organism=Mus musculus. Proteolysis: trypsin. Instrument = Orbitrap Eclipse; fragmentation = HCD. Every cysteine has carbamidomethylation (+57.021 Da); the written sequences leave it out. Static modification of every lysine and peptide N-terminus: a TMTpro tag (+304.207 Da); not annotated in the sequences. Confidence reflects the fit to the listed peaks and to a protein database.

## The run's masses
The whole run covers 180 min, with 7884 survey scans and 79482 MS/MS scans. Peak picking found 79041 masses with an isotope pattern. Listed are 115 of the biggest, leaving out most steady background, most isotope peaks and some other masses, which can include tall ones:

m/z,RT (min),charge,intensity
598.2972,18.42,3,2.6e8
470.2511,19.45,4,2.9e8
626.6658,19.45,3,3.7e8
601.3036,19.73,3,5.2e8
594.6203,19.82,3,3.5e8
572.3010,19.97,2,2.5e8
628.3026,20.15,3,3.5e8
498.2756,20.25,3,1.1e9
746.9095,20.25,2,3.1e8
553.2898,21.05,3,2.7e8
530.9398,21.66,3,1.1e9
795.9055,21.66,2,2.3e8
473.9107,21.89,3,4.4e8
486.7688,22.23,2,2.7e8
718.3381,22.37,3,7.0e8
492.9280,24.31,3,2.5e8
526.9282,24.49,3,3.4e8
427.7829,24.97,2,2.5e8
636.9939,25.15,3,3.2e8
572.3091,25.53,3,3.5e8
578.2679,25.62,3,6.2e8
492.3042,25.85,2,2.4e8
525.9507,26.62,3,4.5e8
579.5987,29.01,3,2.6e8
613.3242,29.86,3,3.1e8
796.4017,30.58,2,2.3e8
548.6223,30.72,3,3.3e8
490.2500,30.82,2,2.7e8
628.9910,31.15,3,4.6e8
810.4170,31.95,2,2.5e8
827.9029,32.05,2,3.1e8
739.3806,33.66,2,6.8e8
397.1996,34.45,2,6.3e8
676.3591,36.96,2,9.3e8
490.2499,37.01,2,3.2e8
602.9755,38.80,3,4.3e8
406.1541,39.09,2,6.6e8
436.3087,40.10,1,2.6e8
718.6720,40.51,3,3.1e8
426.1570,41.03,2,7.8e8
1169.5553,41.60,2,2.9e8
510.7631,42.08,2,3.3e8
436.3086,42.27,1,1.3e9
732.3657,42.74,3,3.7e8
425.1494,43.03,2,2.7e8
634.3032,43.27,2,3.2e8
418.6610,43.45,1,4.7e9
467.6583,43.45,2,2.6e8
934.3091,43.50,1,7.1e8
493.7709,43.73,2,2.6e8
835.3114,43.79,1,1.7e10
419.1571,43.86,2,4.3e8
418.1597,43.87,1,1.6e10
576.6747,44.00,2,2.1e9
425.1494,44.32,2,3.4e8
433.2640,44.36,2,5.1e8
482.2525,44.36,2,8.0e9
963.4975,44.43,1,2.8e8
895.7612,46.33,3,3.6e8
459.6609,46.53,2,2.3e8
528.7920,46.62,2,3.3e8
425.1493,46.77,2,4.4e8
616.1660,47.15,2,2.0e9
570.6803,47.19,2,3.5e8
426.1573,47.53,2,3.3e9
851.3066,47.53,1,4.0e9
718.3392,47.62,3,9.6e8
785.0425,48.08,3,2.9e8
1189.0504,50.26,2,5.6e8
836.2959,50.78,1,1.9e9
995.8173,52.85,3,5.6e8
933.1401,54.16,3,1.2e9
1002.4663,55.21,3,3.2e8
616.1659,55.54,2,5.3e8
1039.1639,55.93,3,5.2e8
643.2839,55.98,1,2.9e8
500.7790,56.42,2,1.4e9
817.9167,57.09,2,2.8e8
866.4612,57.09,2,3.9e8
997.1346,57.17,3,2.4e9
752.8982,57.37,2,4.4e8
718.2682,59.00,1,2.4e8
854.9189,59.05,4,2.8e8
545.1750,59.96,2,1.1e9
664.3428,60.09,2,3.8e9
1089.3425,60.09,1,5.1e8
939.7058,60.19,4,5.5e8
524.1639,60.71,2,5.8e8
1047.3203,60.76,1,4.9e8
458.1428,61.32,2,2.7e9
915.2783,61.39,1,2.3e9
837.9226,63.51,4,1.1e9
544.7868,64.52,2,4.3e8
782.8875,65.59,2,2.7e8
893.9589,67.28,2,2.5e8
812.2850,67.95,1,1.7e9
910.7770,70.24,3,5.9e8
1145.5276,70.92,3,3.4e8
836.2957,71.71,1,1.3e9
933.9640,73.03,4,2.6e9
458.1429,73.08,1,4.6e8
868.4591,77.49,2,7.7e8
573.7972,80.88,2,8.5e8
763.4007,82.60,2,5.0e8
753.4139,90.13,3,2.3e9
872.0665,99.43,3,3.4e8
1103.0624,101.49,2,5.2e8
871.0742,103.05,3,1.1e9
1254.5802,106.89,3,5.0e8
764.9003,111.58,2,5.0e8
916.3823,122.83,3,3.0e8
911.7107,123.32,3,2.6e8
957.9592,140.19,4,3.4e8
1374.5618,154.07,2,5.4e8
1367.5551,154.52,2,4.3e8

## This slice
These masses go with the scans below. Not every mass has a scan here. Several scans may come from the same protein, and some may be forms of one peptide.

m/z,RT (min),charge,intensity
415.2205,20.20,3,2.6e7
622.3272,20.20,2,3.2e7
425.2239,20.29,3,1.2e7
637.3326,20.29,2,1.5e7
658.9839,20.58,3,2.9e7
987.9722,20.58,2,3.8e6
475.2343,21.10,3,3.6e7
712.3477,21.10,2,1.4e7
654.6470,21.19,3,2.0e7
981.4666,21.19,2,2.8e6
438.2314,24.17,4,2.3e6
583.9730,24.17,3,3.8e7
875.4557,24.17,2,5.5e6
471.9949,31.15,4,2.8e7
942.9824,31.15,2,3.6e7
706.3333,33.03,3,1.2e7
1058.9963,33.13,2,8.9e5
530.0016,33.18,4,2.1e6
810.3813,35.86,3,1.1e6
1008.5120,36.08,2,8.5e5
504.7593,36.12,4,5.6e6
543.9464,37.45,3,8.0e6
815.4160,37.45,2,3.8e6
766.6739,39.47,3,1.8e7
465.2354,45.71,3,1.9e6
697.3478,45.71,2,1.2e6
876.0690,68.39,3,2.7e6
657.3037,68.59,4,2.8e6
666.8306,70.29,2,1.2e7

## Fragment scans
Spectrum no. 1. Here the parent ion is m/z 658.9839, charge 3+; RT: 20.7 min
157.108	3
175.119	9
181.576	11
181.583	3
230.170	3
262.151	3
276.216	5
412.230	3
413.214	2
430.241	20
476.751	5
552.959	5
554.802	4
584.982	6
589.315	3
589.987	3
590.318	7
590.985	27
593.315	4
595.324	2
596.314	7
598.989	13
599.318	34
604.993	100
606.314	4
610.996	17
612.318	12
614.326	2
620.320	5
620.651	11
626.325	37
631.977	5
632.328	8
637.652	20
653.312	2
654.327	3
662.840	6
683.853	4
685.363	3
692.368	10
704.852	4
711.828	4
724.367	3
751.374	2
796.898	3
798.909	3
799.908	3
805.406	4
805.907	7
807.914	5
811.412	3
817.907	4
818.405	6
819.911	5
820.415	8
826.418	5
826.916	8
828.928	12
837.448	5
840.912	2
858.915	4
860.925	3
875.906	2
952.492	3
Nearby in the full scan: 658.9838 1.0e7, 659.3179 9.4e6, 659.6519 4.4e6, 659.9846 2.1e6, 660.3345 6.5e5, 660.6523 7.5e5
Putative IDs:
* M[+15.9949]TS[+79.9663]ERERAPSPASR - 60%
* M[+15.9949]TSERERAPS[+79.9663]PASR - 35%
* M[+15.9949]T[+79.9663]SERERAPSPASR - 5%
The site of the modification is ambiguous.
Source protein: Serine/arginine repetitive matrix protein 2 (Srrm2, Q8BTI8)
Ions assigned (top candidate): 626.325: precursor-H3PO4+++ | 637.652: precursor-CH4SO+++ | 430.241: y4+ | 175.119: y1+ | 632.328: b8-H3PO4++ | 596.314: y6-H2O+ | 662.840: y12-H3PO4++ | 476.751: y9-H2O++ | 711.828: y12++ | 554.802: y10-H2O++ | 724.367: b10-H3PO4++ | 685.363: y7+ | 952.492: y9-H2O+ | 262.151: y2+ | 412.230: y4-H2O+ | 157.108: y1-H2O+ | 413.214: y4-NH3+ | 653.312: precursor-NH3+++ | 614.326: y6+

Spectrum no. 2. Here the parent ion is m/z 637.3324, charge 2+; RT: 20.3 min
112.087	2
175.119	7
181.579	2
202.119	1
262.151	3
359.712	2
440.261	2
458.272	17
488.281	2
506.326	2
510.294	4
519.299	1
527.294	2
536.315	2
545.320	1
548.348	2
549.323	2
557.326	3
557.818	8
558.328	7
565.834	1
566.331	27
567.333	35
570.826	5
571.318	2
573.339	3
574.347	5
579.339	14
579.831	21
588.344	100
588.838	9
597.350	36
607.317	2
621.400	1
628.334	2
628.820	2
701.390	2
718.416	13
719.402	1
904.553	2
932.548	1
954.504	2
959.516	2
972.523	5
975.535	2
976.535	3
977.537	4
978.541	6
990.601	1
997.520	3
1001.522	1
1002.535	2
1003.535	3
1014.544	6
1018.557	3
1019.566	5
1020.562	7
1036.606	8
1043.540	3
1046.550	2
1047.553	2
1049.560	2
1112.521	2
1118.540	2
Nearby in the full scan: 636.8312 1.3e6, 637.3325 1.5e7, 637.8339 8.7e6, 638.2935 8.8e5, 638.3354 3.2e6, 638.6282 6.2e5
Putative IDs:
* SRTS[+79.9663]PVSR - 98%
Source protein: Serine/arginine repetitive matrix protein 2 (Srrm2, Q8BTI8)
Ions assigned: 588.344: precursor-H3PO4++ | 458.272: y4+ | 718.416: b4-H3PO4+ | 175.119: y1+ | 262.151: y2+ | 628.334: precursor-H2O++ | 359.712: b4-H3PO4++ | 527.294: y5-H3PO4+ | 628.820: precursor-NH3++ | 112.087: R-NH3 immonium | 548.348: b2+ | 440.261: y4-H2O+ | 621.400: a3+

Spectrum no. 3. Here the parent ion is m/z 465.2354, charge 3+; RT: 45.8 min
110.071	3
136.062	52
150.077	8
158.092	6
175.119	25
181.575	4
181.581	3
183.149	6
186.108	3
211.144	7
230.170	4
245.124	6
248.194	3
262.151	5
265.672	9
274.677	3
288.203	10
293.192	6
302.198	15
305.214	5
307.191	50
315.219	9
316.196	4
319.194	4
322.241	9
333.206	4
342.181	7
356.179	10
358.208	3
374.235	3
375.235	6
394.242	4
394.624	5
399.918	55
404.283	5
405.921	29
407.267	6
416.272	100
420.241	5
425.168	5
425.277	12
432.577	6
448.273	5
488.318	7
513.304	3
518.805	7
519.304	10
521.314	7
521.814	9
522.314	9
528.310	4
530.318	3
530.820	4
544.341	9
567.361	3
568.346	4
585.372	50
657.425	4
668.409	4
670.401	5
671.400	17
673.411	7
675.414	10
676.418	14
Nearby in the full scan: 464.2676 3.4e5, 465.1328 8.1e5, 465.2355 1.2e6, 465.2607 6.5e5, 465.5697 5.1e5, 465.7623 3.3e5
Putative IDs:
* S[+79.9663]RT[+79.9663]PLISR - 99%
Source protein: Serine/arginine repetitive matrix protein 2 (Srrm2, Q8BTI8)
Ions assigned: 585.372: y5+ | 175.119: y1+ | 356.179: b3-H3PO4++ | 265.672: b2-H3PO4++ | 488.318: y4+ | 375.235: y3+ | 293.192: y5++ | 432.577: precursor-H3PO4+++ | 245.124: y2-NH3+ | 158.092: y1-NH3+ | 262.151: y2+ | 305.214: tag ion | 668.409: y6-H3PO4+ | 568.346: y5-NH3+ | 567.361: y5-H2O+ | 358.208: y3-NH3+

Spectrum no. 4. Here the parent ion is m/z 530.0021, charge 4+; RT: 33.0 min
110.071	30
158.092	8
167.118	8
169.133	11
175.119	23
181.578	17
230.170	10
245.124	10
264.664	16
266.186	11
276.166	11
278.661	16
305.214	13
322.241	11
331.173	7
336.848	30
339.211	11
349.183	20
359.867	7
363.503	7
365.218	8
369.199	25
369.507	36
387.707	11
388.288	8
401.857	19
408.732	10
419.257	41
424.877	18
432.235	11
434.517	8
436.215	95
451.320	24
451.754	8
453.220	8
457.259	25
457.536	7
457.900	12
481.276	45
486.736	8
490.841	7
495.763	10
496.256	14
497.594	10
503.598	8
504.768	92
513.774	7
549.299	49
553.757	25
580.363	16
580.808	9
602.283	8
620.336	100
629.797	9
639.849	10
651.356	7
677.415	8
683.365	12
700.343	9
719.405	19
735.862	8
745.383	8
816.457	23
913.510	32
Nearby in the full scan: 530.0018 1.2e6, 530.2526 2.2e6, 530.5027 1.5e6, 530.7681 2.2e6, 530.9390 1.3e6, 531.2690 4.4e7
Putative IDs:
* NHS[+79.9663]GSRT[+79.9663]PPVALSSSR - 50%
* NHS[+79.9663]GS[+79.9663]RTPPVALSSSR - 25%
* NHSGS[+79.9663]RT[+79.9663]PPVALSSSR - 20%
The site of the modification is ambiguous.
Source protein: Serine/arginine repetitive matrix protein 2 (Srrm2, Q8BTI8)
Ions assigned (top candidate): 620.336: y6+ | 436.215: y4+ | 549.299: y5+ | 419.257: b1+ | 913.510: y9+ | 110.071: H immonium | 553.757: b7-H3PO4++ | 457.259: y9++ | 175.119: y1+ | 816.457: y8+ | 349.183: y3+ | 719.405: y7+ | 278.661: b2++ | 305.214: tag ion | 245.124: y2-NH3+ | 408.732: y8++ | 700.343: b10-H3PO4++ | 434.517: b8+++ | 602.283: b8-H3PO4++ | 158.092: y1-NH3+ | 735.862: b11-H3PO4++ | 365.218: int PPVA | 331.173: y3-H2O+

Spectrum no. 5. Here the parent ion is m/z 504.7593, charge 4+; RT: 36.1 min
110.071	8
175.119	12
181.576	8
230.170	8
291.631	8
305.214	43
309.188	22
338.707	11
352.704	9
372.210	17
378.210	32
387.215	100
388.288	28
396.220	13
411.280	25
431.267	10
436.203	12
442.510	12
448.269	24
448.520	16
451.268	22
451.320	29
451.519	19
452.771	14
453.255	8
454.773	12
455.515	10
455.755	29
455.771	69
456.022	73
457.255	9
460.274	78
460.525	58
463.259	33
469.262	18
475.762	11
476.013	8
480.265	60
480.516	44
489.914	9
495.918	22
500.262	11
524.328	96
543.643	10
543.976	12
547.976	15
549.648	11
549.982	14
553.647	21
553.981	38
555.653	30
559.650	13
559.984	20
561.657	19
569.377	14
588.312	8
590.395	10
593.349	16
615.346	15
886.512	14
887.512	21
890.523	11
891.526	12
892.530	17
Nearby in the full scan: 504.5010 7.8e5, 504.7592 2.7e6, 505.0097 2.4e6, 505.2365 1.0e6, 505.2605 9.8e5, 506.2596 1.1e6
Putative IDs:
* SS[+79.9663]RSS[+79.9663]PELTRK - 50%
* S[+79.9663]SRSS[+79.9663]PELTRK - 40%
The site of the modification is ambiguous.
Source protein: Serine/arginine repetitive matrix protein 2 (Srrm2, Q8BTI8)
Ions assigned (top candidate): 524.328: y6++ | 480.265: precursor-H3PO4++++ | 480.516: precursor-H3PO4++++ isotope | 305.214: tag ion | 451.320: y1+ | 411.280: y4++ | 309.188: b3-H3PO4++ | 436.203: b5-H3PO4++ | 500.262: precursor-H2O++++ | 590.395: y2-NH3+ | 352.704: b4-H3PO4++

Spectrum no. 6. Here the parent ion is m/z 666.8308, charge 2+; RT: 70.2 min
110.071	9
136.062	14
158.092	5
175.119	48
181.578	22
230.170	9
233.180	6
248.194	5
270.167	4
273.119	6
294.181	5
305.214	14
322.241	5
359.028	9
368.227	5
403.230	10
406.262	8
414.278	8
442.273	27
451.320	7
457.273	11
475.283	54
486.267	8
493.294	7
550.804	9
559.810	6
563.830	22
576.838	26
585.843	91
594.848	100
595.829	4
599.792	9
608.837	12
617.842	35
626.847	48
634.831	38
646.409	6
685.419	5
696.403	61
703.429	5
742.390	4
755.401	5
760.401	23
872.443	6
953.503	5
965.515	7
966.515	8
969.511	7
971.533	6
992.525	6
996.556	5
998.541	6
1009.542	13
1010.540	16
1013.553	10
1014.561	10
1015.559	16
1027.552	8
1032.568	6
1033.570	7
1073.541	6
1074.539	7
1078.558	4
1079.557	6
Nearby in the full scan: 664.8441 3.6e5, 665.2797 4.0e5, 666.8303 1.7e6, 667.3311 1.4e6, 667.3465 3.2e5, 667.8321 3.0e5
Putative IDs:
* TS[+79.9663]PLM[+15.9949]LDR - 99%
Source protein: Serine/arginine repetitive matrix protein 2 (Srrm2, Q8BTI8)
Ions assigned: 696.403: y6-CH4SO+ | 475.283: b2-H3PO4+ | 175.119: y1+ | 634.831: precursor-CH4SO++ | 617.842: precursor-H3PO4++ | 760.401: y6+ | 305.214: tag ion | 403.230: y3+ | 486.267: y4-CH4SO+ | 406.262: b1+ | 273.119: y2-NH3+ | 158.092: y1-NH3+ | 685.419: b4-H3PO4+ | 742.390: y6-H2O+

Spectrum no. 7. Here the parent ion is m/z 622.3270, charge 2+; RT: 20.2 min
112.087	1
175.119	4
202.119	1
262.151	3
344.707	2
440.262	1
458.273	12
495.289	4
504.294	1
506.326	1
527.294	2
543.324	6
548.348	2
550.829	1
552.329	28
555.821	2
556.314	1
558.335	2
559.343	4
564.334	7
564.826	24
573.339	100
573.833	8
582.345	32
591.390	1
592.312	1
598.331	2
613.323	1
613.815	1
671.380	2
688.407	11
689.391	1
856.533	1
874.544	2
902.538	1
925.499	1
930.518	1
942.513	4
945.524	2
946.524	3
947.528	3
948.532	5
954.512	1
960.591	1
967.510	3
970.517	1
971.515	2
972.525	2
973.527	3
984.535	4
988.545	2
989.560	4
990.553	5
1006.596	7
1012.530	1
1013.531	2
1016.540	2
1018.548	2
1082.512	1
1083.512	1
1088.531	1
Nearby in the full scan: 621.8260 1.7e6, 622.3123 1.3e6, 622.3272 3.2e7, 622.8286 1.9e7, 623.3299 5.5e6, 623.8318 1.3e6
Putative IDs:
* SRAS[+79.9663]PVSR - 98%
Source protein: Serine/arginine repetitive matrix protein 2 (Srrm2, Q8BTI8)
Ions assigned: 573.339: precursor-H3PO4++ | 458.273: y4+ | 688.407: b4-H3PO4+ | 175.119: y1+ | 262.151: y2+ | 598.331: y6-H3PO4+ | 548.348: b2+ | 344.707: b4-H3PO4++ | 527.294: y5-H3PO4+ | 613.815: precursor-NH3++ | 591.390: a3+ | 112.087: R-NH3 immonium | 440.262: y4-H2O+ | 613.323: precursor-H2O++

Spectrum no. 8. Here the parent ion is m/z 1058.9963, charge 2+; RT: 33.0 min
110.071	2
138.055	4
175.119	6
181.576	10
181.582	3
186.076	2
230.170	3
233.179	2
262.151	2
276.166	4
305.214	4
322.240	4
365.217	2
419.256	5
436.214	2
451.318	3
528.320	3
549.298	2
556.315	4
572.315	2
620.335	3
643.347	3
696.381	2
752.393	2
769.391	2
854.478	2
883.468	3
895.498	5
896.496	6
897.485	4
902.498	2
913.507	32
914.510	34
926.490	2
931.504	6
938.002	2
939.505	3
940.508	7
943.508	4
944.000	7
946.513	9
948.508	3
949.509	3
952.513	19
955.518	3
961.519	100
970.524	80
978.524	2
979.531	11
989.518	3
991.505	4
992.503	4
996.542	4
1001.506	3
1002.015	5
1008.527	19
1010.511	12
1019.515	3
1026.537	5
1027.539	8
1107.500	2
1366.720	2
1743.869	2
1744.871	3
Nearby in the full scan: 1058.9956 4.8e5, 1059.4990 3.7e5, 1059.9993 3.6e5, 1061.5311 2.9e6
Putative IDs:
* NHSGS[+79.9663]RT[+79.9663]PPVALSSSR - 90%
* NHS[+79.9663]GSRT[+79.9663]PPVALSSSR - 5%
The site of the modification is ambiguous.
Source protein: Serine/arginine repetitive matrix protein 2 (Srrm2, Q8BTI8)
Ions assigned (top candidate): 914.510: y9+ isotope | 913.507: y9+ | 175.119: y1+ | 419.256: b1+ | 895.498: y9-H2O+ | 305.214: tag ion | 996.542: y10-H3PO4+ | 556.315: b2+ | 528.320: a2+ | 643.347: b3+ | 620.335: y6+ | 436.214: y4+ | 769.391: b5-H3PO4+ | 262.151: y2+ | 110.071: H immonium | 549.298: y5+

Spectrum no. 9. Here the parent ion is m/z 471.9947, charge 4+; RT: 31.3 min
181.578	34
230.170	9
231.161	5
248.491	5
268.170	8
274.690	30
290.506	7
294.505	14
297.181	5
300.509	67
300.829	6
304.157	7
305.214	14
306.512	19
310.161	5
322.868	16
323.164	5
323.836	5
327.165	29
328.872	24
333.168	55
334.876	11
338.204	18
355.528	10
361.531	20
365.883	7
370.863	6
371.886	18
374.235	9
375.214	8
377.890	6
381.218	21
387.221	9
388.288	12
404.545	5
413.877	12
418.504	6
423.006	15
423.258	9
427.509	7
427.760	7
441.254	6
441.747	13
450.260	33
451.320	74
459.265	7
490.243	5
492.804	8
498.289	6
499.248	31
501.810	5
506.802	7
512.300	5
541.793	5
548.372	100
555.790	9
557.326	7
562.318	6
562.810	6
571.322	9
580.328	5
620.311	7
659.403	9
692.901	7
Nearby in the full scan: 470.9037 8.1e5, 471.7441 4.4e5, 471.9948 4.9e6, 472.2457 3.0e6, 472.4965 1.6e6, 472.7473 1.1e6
Putative IDs:
* RGSRS[+79.9663]S[+79.9663]IEPK - 40%
* RGS[+79.9663]RS[+79.9663]SIEPK - 30%
* RGS[+79.9663]RSS[+79.9663]IEPK - 30%
The site of the modification is ambiguous.
Source protein: Serine/arginine repetitive matrix protein 2 (Srrm2, Q8BTI8)
Ions assigned (top candidate): 548.372: y2+ | 451.320: y1+ | 499.248: b6-H3PO4++ | 274.690: y2++ | 305.214: tag ion | 555.790: b7-H3PO4++ | 659.403: y3-H2O+ | 620.311: b8-H3PO4++ | 231.161: b1++ | 310.161: b5+++

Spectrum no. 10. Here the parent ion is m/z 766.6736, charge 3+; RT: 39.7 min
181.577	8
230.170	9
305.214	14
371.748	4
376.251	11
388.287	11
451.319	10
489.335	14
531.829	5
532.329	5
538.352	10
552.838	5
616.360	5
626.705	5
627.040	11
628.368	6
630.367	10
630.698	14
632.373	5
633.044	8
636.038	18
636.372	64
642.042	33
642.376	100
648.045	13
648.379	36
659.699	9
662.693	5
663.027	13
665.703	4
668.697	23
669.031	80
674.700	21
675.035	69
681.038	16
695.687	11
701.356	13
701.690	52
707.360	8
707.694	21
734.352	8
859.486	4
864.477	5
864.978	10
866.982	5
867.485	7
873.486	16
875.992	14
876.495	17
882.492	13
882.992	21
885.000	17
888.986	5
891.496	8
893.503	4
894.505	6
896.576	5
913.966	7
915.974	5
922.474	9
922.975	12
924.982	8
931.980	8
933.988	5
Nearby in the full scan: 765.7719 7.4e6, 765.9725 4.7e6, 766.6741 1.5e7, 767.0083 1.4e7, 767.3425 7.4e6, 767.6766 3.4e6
Putative IDs:
* ALPRHS[+79.9663]RS[+79.9663]GS[+79.9663]S[+79.9663]SK - 35%
* another sequence or form - 65%
Source protein: Serine/arginine repetitive matrix protein 2 (Srrm2, Q8BTI8), if the peptide is right
Ions assigned: 305.214: tag ion | 489.335: b2+ | 376.251: b1+ | 451.319: y1+ | 538.352: y2+ | 552.838: b7-H3PO4++ | 371.748: b4++

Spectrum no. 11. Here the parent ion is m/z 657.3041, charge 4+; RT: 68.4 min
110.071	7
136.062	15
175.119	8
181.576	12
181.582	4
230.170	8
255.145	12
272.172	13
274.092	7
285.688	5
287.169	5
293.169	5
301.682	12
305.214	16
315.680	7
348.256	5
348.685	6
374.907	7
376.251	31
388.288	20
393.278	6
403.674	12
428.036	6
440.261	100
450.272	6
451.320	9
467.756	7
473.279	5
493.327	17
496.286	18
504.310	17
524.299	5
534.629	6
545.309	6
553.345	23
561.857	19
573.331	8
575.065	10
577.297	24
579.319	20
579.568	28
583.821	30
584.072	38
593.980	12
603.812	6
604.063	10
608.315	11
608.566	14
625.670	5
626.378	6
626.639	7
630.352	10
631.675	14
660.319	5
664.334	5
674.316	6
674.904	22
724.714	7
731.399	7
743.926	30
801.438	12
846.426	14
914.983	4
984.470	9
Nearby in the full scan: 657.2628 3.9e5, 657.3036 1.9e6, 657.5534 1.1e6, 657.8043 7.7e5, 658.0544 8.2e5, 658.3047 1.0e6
Putative IDs:
* AQS[+79.9663]GTDS[+79.9663]S[+79.9663]PEHKIPAPR - 95%
Source protein: Serine/arginine repetitive matrix protein 2 (Srrm2, Q8BTI8)
Ions assigned: 440.261: y4+ | 376.251: b1+ | 553.345: y5+ | 674.904: y9++ | 561.857: y7++ | 493.327: y6++ | 504.310: b2+ | 305.214: tag ion | 846.426: b6-H3PO4+ | 272.172: y2+ | 255.145: y2-NH3+ | 630.352: b4-H3PO4+ | 573.331: b3-H3PO4+ | 175.119: y1+ | 731.399: b5-H3PO4+ | 374.907: y7+++ | 110.071: H immonium | 626.378: y8++ | 450.272: y9+++ | 348.256: a1+

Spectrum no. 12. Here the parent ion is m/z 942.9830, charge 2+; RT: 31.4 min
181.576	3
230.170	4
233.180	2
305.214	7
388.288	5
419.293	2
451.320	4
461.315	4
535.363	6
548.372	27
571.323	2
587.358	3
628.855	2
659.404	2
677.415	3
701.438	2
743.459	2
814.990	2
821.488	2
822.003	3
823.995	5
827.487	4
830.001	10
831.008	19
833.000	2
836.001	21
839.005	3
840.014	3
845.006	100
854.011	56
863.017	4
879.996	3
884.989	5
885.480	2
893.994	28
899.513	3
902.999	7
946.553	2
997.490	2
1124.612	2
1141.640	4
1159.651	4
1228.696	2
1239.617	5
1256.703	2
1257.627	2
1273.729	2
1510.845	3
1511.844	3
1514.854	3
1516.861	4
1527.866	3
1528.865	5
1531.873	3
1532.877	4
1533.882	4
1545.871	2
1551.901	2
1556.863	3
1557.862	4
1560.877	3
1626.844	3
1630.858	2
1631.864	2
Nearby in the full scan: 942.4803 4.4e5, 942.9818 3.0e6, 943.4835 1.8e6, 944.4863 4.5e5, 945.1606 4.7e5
Putative IDs:
* RGS[+79.9663]RSS[+79.9663]IEPK - 55%
* RGS[+79.9663]RS[+79.9663]SIEPK - 40%
The site of the modification is ambiguous.
Source protein: Serine/arginine repetitive matrix protein 2 (Srrm2, Q8BTI8)
Ions assigned (top candidate): 893.994: precursor-H3PO4++ | 548.372: y2+ | 305.214: tag ion | 1239.617: b8-H3PO4+ | 461.315: b1+ | 451.320: y1+ | 587.358: b3-H3PO4+ | 677.415: y3+ | 659.404: y3-H2O+ | 743.459: b4-H3PO4+ | 946.553: y6-H3PO4+ | 997.490: b6-H3PO4+

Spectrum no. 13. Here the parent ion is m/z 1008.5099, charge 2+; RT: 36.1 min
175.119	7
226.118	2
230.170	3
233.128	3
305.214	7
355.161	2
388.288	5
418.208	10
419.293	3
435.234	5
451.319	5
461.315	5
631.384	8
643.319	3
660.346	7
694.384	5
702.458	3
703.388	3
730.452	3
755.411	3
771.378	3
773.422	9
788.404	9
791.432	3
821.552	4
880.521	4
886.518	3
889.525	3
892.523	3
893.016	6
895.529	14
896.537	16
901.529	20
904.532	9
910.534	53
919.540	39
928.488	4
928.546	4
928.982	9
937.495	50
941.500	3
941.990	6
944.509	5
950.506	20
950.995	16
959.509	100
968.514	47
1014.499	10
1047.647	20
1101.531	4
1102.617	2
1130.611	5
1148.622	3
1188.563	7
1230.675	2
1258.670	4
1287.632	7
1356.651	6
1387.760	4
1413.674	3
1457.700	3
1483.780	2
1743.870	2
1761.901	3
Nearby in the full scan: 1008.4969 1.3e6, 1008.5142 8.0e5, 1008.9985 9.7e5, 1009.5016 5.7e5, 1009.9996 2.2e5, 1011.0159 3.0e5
Putative IDs:
* S[+79.9663]SRSS[+79.9663]PELTRK - 35%
* SS[+79.9663]RSS[+79.9663]PELTRK - 15%
* SSRS[+79.9663]S[+79.9663]PELTRK - 15%
* S[+79.9663]SRS[+79.9663]SPELTRK - 10%
* another sequence or form - 25%
The site of the modification is ambiguous.
Source protein: Serine/arginine repetitive matrix protein 2 (Srrm2, Q8BTI8), if the peptide is right
Ions assigned (top candidate): 959.509: precursor-H3PO4++ | 1047.647: y6+ | 305.214: tag ion | 451.319: y1+ | 821.552: y4+

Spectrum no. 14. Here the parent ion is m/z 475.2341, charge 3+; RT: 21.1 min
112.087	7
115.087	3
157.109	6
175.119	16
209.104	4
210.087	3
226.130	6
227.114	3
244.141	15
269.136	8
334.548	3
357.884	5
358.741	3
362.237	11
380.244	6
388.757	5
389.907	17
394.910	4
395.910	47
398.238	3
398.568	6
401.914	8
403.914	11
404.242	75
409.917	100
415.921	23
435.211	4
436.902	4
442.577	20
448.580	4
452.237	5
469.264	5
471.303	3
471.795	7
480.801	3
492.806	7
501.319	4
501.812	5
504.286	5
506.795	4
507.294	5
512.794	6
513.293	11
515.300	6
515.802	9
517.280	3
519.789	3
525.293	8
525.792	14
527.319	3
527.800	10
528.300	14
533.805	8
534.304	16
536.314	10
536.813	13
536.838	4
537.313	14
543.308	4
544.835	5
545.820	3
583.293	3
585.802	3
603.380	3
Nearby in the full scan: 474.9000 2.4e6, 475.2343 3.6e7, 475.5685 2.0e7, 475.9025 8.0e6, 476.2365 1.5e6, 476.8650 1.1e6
Putative IDs:
* GLQRS[+79.9663]RS[+79.9663]R - 90%
Source protein: Serine/arginine repetitive matrix protein 2 (Srrm2, Q8BTI8)
Ions assigned: 442.577: precursor-H3PO4+++ | 175.119: y1+ | 244.141: y2-H3PO4+ | 362.237: b1+ | 492.806: b6-H3PO4++ | 112.087: R-NH3 immonium | 157.109: y1-H2O+ | 380.244: b4++ | 603.380: b3+

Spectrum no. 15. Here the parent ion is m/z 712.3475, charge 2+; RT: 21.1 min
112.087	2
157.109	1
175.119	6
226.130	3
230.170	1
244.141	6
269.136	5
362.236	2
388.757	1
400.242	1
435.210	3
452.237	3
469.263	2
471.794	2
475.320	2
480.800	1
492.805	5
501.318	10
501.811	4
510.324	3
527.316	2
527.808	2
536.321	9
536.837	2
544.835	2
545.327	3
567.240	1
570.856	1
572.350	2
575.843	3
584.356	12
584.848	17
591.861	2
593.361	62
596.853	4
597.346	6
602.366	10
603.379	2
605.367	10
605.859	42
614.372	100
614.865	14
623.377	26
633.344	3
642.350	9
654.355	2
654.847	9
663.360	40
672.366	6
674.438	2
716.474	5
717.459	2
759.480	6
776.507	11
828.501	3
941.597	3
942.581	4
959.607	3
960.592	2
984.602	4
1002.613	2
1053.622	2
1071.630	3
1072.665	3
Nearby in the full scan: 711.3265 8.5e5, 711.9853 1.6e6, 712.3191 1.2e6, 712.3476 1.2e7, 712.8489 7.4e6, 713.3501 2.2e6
The same neutral mass as scan 14, at another charge and at about the same time. Recurring here: scan 14's b1+, b3+ and y1+.
Putative IDs:
* GLQRS[+79.9663]RS[+79.9663]R - 90%
Source protein: Serine/arginine repetitive matrix protein 2 (Srrm2, Q8BTI8)
Ions assigned: 663.360: precursor-H3PO4++ | 759.480: b4+ | 244.141: y2-H3PO4+ | 175.119: y1+ | 492.805: b6-H3PO4++ | 984.602: b6-H3PO4+ | 828.501: b5-H3PO4+ | 603.379: b3+ | 112.087: R-NH3 immonium | 475.320: b2+ | 362.236: b1+ | 567.240: y4-H3PO4+ | 400.242: y3-H3PO4+ | 157.109: y1-H2O+

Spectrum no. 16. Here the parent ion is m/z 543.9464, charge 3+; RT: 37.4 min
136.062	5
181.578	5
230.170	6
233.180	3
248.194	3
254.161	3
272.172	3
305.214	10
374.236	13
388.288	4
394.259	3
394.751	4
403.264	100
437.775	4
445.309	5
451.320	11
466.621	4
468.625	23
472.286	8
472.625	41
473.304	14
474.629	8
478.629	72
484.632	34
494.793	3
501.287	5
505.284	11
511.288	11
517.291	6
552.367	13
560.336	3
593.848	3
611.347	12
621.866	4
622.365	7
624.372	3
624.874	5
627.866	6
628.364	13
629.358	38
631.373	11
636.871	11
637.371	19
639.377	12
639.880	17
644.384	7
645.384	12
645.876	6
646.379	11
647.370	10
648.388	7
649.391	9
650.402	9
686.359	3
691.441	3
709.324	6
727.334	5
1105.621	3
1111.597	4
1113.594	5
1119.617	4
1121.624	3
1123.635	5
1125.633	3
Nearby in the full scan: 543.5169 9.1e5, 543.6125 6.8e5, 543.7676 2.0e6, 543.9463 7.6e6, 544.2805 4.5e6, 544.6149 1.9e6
Putative IDs:
* S[+79.9663]VSS[+79.9663]PRTK - 95%
* SVS[+79.9663]S[+79.9663]PRTK - 5%
The site of the modification is ambiguous.
Source protein: Serine/arginine repetitive matrix protein 2 (Srrm2, Q8BTI8)
Ions assigned (top candidate): 403.264: y4++ | 473.304: b2-H3PO4+ | 552.367: y2+ | 451.320: y1+ | 511.288: precursor-H3PO4+++ | 305.214: tag ion | 727.334: b4-H3PO4+ | 437.775: y5-H3PO4++ | 394.751: y4-NH3++ | 691.441: y3-NH3+ | 394.259: y4-H2O++ | 560.336: b3-H3PO4+

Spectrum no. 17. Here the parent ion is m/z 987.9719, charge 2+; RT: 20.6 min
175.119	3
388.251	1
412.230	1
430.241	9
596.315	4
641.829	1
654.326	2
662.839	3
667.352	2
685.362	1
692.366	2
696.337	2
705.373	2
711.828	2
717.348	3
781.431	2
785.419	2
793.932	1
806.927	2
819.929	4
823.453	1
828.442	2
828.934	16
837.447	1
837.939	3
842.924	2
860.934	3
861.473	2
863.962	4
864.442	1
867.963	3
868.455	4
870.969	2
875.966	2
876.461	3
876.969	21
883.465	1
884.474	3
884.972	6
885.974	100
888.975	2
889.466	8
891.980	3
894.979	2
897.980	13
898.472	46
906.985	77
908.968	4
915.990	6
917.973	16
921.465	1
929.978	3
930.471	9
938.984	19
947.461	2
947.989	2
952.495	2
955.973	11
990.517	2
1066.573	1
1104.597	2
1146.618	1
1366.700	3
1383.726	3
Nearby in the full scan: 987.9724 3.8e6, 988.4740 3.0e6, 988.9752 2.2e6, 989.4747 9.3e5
Putative IDs:
* M[+15.9949]TSERERAPS[+79.9663]PASR - 80%
* another sequence or form - 20%
Source protein: Serine/arginine repetitive matrix protein 2 (Srrm2, Q8BTI8), if the peptide is right
Ions assigned: 938.984: precursor-H3PO4++ | 955.973: precursor-CH4SO++ | 430.241: y4+ | 596.315: y6-H3PO4+ | 175.119: y1+ | 662.839: y12-H3PO4++ | 861.473: b5-CH4SO+ | 952.495: y9-H3PO4+ | 705.373: b4-CH4SO+ | 667.352: y7-H3PO4+ | 990.517: b6-CH4SO+ | 711.828: y12++ | 1146.618: b7-CH4SO+ | 823.453: y8-H3PO4+ | 412.230: y4-H2O+

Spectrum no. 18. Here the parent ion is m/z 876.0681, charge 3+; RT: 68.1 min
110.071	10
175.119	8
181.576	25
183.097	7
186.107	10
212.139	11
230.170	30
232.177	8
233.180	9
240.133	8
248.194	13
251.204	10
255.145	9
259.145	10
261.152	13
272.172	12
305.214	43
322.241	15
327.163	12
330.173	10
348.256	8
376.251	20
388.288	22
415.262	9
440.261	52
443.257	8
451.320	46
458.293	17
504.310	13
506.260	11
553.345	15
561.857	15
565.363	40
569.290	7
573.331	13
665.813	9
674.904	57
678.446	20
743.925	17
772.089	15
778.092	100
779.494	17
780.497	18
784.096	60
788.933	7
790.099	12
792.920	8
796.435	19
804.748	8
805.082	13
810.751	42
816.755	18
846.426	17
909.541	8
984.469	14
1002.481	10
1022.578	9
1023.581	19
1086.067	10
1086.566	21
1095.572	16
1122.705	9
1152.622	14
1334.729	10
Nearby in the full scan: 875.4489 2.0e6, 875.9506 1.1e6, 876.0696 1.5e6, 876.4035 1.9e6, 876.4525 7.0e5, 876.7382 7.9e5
Same neutral mass as scan 11, in a different charge state and at about the same time. Shared peaks include that scan's b1+, b2+, y1+, y2+, y4+, y5+, y7++ and y9++.
Putative IDs:
* AQS[+79.9663]GTDS[+79.9663]S[+79.9663]PEHKIPAPR - 90%
* AQSGT[+79.9663]DS[+79.9663]S[+79.9663]PEHKIPAPR - 10%
The site of the modification is ambiguous.
Source protein: Serine/arginine repetitive matrix protein 2 (Srrm2, Q8BTI8)
Ions assigned (top candidate): 674.904: y9++ | 440.261: y4+ | 305.214: tag ion | 376.251: b1+ | 846.426: b6-H3PO4+ | 553.345: y5+ | 561.857: y7++ | 504.310: b2+ | 573.331: b3-H3PO4+ | 272.172: y2+ | 110.071: H immonium | 255.145: y2-NH3+ | 1122.705: y7+ | 792.920: y11-H3PO4++ | 348.256: a1+ | 175.119: y1+ | 909.541: int PEHKI

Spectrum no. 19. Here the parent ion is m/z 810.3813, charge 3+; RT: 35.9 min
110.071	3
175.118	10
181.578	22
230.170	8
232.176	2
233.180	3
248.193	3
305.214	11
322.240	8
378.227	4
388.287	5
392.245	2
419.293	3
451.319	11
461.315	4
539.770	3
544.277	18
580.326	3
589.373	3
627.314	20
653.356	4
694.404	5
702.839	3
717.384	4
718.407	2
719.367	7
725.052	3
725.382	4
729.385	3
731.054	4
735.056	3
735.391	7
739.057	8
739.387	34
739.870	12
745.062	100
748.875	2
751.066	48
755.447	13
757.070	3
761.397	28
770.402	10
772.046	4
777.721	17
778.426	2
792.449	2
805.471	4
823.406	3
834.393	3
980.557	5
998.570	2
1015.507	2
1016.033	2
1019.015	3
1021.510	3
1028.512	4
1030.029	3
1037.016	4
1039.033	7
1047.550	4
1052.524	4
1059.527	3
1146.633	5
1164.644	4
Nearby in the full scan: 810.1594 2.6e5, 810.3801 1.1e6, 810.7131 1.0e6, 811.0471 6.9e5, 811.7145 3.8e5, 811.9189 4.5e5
Putative IDs:
* RQPS[+79.9663]PQPS[+79.9663]PRDLQSSER - 99%
Source protein: Serine/arginine repetitive matrix protein 2 (Srrm2, Q8BTI8)
Ions assigned: 627.314: y11-H3PO4++ | 544.277: y9++ | 777.721: precursor-H3PO4+++ | 755.447: b4-H3PO4+ | 739.870: y13-H3PO4++ | 305.214: tag ion | 175.118: y1+ | 719.367: y6+ | 980.557: b6-H3PO4+ | 378.227: b4-H3PO4++ | 461.315: b1+ | 589.373: b2+ | 539.770: b6++ | 834.393: y7+

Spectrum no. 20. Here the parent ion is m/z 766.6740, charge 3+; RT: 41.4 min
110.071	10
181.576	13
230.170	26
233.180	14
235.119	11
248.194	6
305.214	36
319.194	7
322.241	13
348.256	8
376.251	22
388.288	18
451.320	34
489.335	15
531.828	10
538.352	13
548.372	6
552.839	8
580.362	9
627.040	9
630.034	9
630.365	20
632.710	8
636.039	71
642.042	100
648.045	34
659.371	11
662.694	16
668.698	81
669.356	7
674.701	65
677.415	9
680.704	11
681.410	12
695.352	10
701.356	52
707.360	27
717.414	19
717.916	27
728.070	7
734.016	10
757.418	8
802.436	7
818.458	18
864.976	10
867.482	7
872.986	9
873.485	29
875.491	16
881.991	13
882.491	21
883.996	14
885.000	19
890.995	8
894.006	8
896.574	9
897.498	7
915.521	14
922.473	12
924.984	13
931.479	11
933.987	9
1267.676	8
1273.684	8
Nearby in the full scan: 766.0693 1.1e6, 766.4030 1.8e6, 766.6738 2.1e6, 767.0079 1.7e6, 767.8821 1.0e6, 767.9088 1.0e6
Putative IDs:
* ALPRHS[+79.9663]RS[+79.9663]GS[+79.9663]S[+79.9663]SK - 65%
* another sequence or form - 35%
Source protein: Serine/arginine repetitive matrix protein 2 (Srrm2, Q8BTI8), if the peptide is right
Ions assigned: 305.214: tag ion | 451.320: y1+ | 376.251: b1+ | 489.335: b2+ | 538.352: y2+ | 734.016: precursor-H3PO4+++ | 110.071: H immonium | 552.839: b7-H3PO4++ | 348.256: a1+

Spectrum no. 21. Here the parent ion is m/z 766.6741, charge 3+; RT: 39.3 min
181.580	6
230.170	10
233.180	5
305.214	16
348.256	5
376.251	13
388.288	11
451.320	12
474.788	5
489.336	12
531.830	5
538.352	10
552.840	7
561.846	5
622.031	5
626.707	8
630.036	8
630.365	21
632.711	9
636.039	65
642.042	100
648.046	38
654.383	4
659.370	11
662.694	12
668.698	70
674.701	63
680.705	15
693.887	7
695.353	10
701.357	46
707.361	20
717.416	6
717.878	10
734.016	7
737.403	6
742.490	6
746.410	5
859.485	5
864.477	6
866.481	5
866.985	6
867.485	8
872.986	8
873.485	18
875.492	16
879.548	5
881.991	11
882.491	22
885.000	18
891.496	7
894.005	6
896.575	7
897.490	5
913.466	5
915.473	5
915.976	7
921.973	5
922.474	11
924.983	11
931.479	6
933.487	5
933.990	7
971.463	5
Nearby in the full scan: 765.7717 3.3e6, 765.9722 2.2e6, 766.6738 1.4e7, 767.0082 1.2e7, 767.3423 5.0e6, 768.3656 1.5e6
Putative IDs:
* ALPRHS[+79.9663]RS[+79.9663]GS[+79.9663]S[+79.9663]SK - 60%
* another sequence or form - 40%
Source protein: Serine/arginine repetitive matrix protein 2 (Srrm2, Q8BTI8), if the peptide is right
Ions assigned: 305.214: tag ion | 376.251: b1+ | 451.320: y1+ | 489.336: b2+ | 538.352: y2+ | 734.016: precursor-H3PO4+++ | 552.840: b7-H3PO4++ | 742.490: b4+ | 474.788: b6-H3PO4++ | 879.548: b5+ | 348.256: a1+

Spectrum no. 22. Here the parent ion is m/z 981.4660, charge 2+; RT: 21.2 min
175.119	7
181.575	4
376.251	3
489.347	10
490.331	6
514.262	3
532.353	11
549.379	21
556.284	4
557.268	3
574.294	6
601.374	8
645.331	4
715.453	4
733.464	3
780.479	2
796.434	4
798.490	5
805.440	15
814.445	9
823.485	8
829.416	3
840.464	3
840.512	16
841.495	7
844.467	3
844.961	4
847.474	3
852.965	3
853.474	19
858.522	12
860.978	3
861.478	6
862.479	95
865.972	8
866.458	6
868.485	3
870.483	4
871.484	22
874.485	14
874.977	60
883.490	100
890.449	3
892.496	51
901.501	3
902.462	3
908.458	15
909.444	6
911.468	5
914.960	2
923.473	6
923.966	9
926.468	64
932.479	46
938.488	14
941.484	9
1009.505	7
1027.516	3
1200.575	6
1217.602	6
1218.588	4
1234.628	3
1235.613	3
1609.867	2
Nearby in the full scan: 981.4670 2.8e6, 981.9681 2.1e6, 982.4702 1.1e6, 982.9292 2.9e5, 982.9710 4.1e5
Putative IDs:
* ARS[+79.9663]RT[+79.9663]PPSAPSQSR - 99%
Source protein: Serine/arginine repetitive matrix protein 2 (Srrm2, Q8BTI8)
Ions assigned: 926.468: y9+ | 932.479: precursor-H3PO4++ | 908.458: y9-H2O+ | 938.488: b5-H3PO4+ | 532.353: b2+ | 601.374: b3-H3PO4+ | 1009.505: y10-H3PO4+ | 175.119: y1+ | 574.294: y5+ | 909.444: y9-NH3+ | 645.331: y6+ | 556.284: y5-H2O+ | 376.251: b1+ | 557.268: y5-NH3+ | 829.416: y8+

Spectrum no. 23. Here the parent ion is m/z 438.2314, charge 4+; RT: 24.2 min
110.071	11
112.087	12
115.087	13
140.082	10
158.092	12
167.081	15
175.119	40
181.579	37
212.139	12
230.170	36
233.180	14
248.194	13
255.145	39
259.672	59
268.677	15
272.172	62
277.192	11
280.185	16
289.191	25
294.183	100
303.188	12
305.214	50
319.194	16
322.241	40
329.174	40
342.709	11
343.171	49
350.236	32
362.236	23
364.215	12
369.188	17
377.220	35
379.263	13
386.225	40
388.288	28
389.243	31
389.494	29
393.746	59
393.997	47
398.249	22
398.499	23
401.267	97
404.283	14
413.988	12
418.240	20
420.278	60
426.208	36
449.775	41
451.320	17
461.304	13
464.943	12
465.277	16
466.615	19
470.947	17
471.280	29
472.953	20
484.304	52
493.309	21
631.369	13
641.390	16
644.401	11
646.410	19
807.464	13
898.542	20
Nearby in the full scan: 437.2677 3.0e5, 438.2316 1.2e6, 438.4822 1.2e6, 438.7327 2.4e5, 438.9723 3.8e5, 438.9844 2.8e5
Putative IDs:
* GRS[+79.9663]PS[+79.9663]PKPR - 99%
Source protein: Serine/arginine repetitive matrix protein 2 (Srrm2, Q8BTI8)
Ions assigned: 294.183: b3-H3PO4++ | 401.267: y4++ | 272.172: y2+ | 259.672: b2++ | 484.304: y6-H3PO4++ | 305.214: tag ion | 343.171: b3++ | 175.119: y1+ | 255.145: y2-NH3+ | 426.208: b5-H3PO4++ | 362.236: b1+ | 112.087: R-NH3 immonium | 158.092: y1-NH3+ | 342.709: b4-H3PO4++

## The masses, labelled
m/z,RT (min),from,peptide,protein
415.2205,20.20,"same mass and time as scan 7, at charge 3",SRAS[+79.9663]PVSR,Srrm2
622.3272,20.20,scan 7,SRAS[+79.9663]PVSR,Srrm2
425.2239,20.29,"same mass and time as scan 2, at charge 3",SRTS[+79.9663]PVSR,Srrm2
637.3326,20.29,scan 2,SRTS[+79.9663]PVSR,Srrm2
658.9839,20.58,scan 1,M[+15.9949]TS[+79.9663]ERERAPSPASR (site uncertain),Srrm2
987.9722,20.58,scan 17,M[+15.9949]TSERERAPS[+79.9663]PASR (uncertain),"Srrm2, if the peptide is right"
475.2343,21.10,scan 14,GLQRS[+79.9663]RS[+79.9663]R,Srrm2
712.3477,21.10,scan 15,GLQRS[+79.9663]RS[+79.9663]R,Srrm2
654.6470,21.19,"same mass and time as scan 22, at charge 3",ARS[+79.9663]RT[+79.9663]PPSAPSQSR,Srrm2
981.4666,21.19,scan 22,ARS[+79.9663]RT[+79.9663]PPSAPSQSR,Srrm2
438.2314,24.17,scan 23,GRS[+79.9663]PS[+79.9663]PKPR,Srrm2
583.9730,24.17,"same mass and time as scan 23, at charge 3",GRS[+79.9663]PS[+79.9663]PKPR,Srrm2
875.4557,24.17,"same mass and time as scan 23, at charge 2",GRS[+79.9663]PS[+79.9663]PKPR,Srrm2
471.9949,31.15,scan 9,RGSRS[+79.9663]S[+79.9663]IEPK (site uncertain),Srrm2
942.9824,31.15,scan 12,RGS[+79.9663]RSS[+79.9663]IEPK (site uncertain),Srrm2
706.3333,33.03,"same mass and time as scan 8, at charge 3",NHSGS[+79.9663]RT[+79.9663]PPVALSSSR (site uncertain),Srrm2
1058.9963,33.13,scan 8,NHSGS[+79.9663]RT[+79.9663]PPVALSSSR (site uncertain),Srrm2
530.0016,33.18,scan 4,NHS[+79.9663]GSRT[+79.9663]PPVALSSSR (site uncertain),Srrm2
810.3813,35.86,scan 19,RQPS[+79.9663]PQPS[+79.9663]PRDLQSSER,Srrm2
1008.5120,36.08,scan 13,S[+79.9663]SRSS[+79.9663]PELTRK (only a guess),"Srrm2, if the peptide is right"
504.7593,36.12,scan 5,SS[+79.9663]RSS[+79.9663]PELTRK (site uncertain),Srrm2
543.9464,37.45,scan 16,S[+79.9663]VSS[+79.9663]PRTK (site uncertain),Srrm2
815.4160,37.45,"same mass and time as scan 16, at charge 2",S[+79.9663]VSS[+79.9663]PRTK (site uncertain),Srrm2
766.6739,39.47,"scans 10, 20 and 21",ALPRHS[+79.9663]RS[+79.9663]GS[+79.9663]S[+79.9663]SK (uncertain),"Srrm2, if the peptide is right"
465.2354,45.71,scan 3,S[+79.9663]RT[+79.9663]PLISR,Srrm2
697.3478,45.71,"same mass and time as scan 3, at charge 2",S[+79.9663]RT[+79.9663]PLISR,Srrm2
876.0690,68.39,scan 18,AQS[+79.9663]GTDS[+79.9663]S[+79.9663]PEHKIPAPR (site uncertain),Srrm2
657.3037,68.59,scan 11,AQS[+79.9663]GTDS[+79.9663]S[+79.9663]PEHKIPAPR,Srrm2
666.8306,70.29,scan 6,TS[+79.9663]PLM[+15.9949]LDR,Srrm2

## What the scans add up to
- Scans 1, 2, 3, 4, 5, 6, 7, 8, 9, 11, 12, 14, 15, 16, 18, 19, 22 and 23: 14 peptides of Serine/arginine repetitive matrix protein 2 (Srrm2, Q8BTI8). These scans cover residues 1570-1586, 1626-1635, 1646-1656, 1703-1710, 1716-1732, 1834-1841, 1846-1853, 1866-1873, 2050-2065, 2350-2385 and 2653-2669 of its 2703 residues. Scans 10, 13, 17, 20 and 21 may belong here too.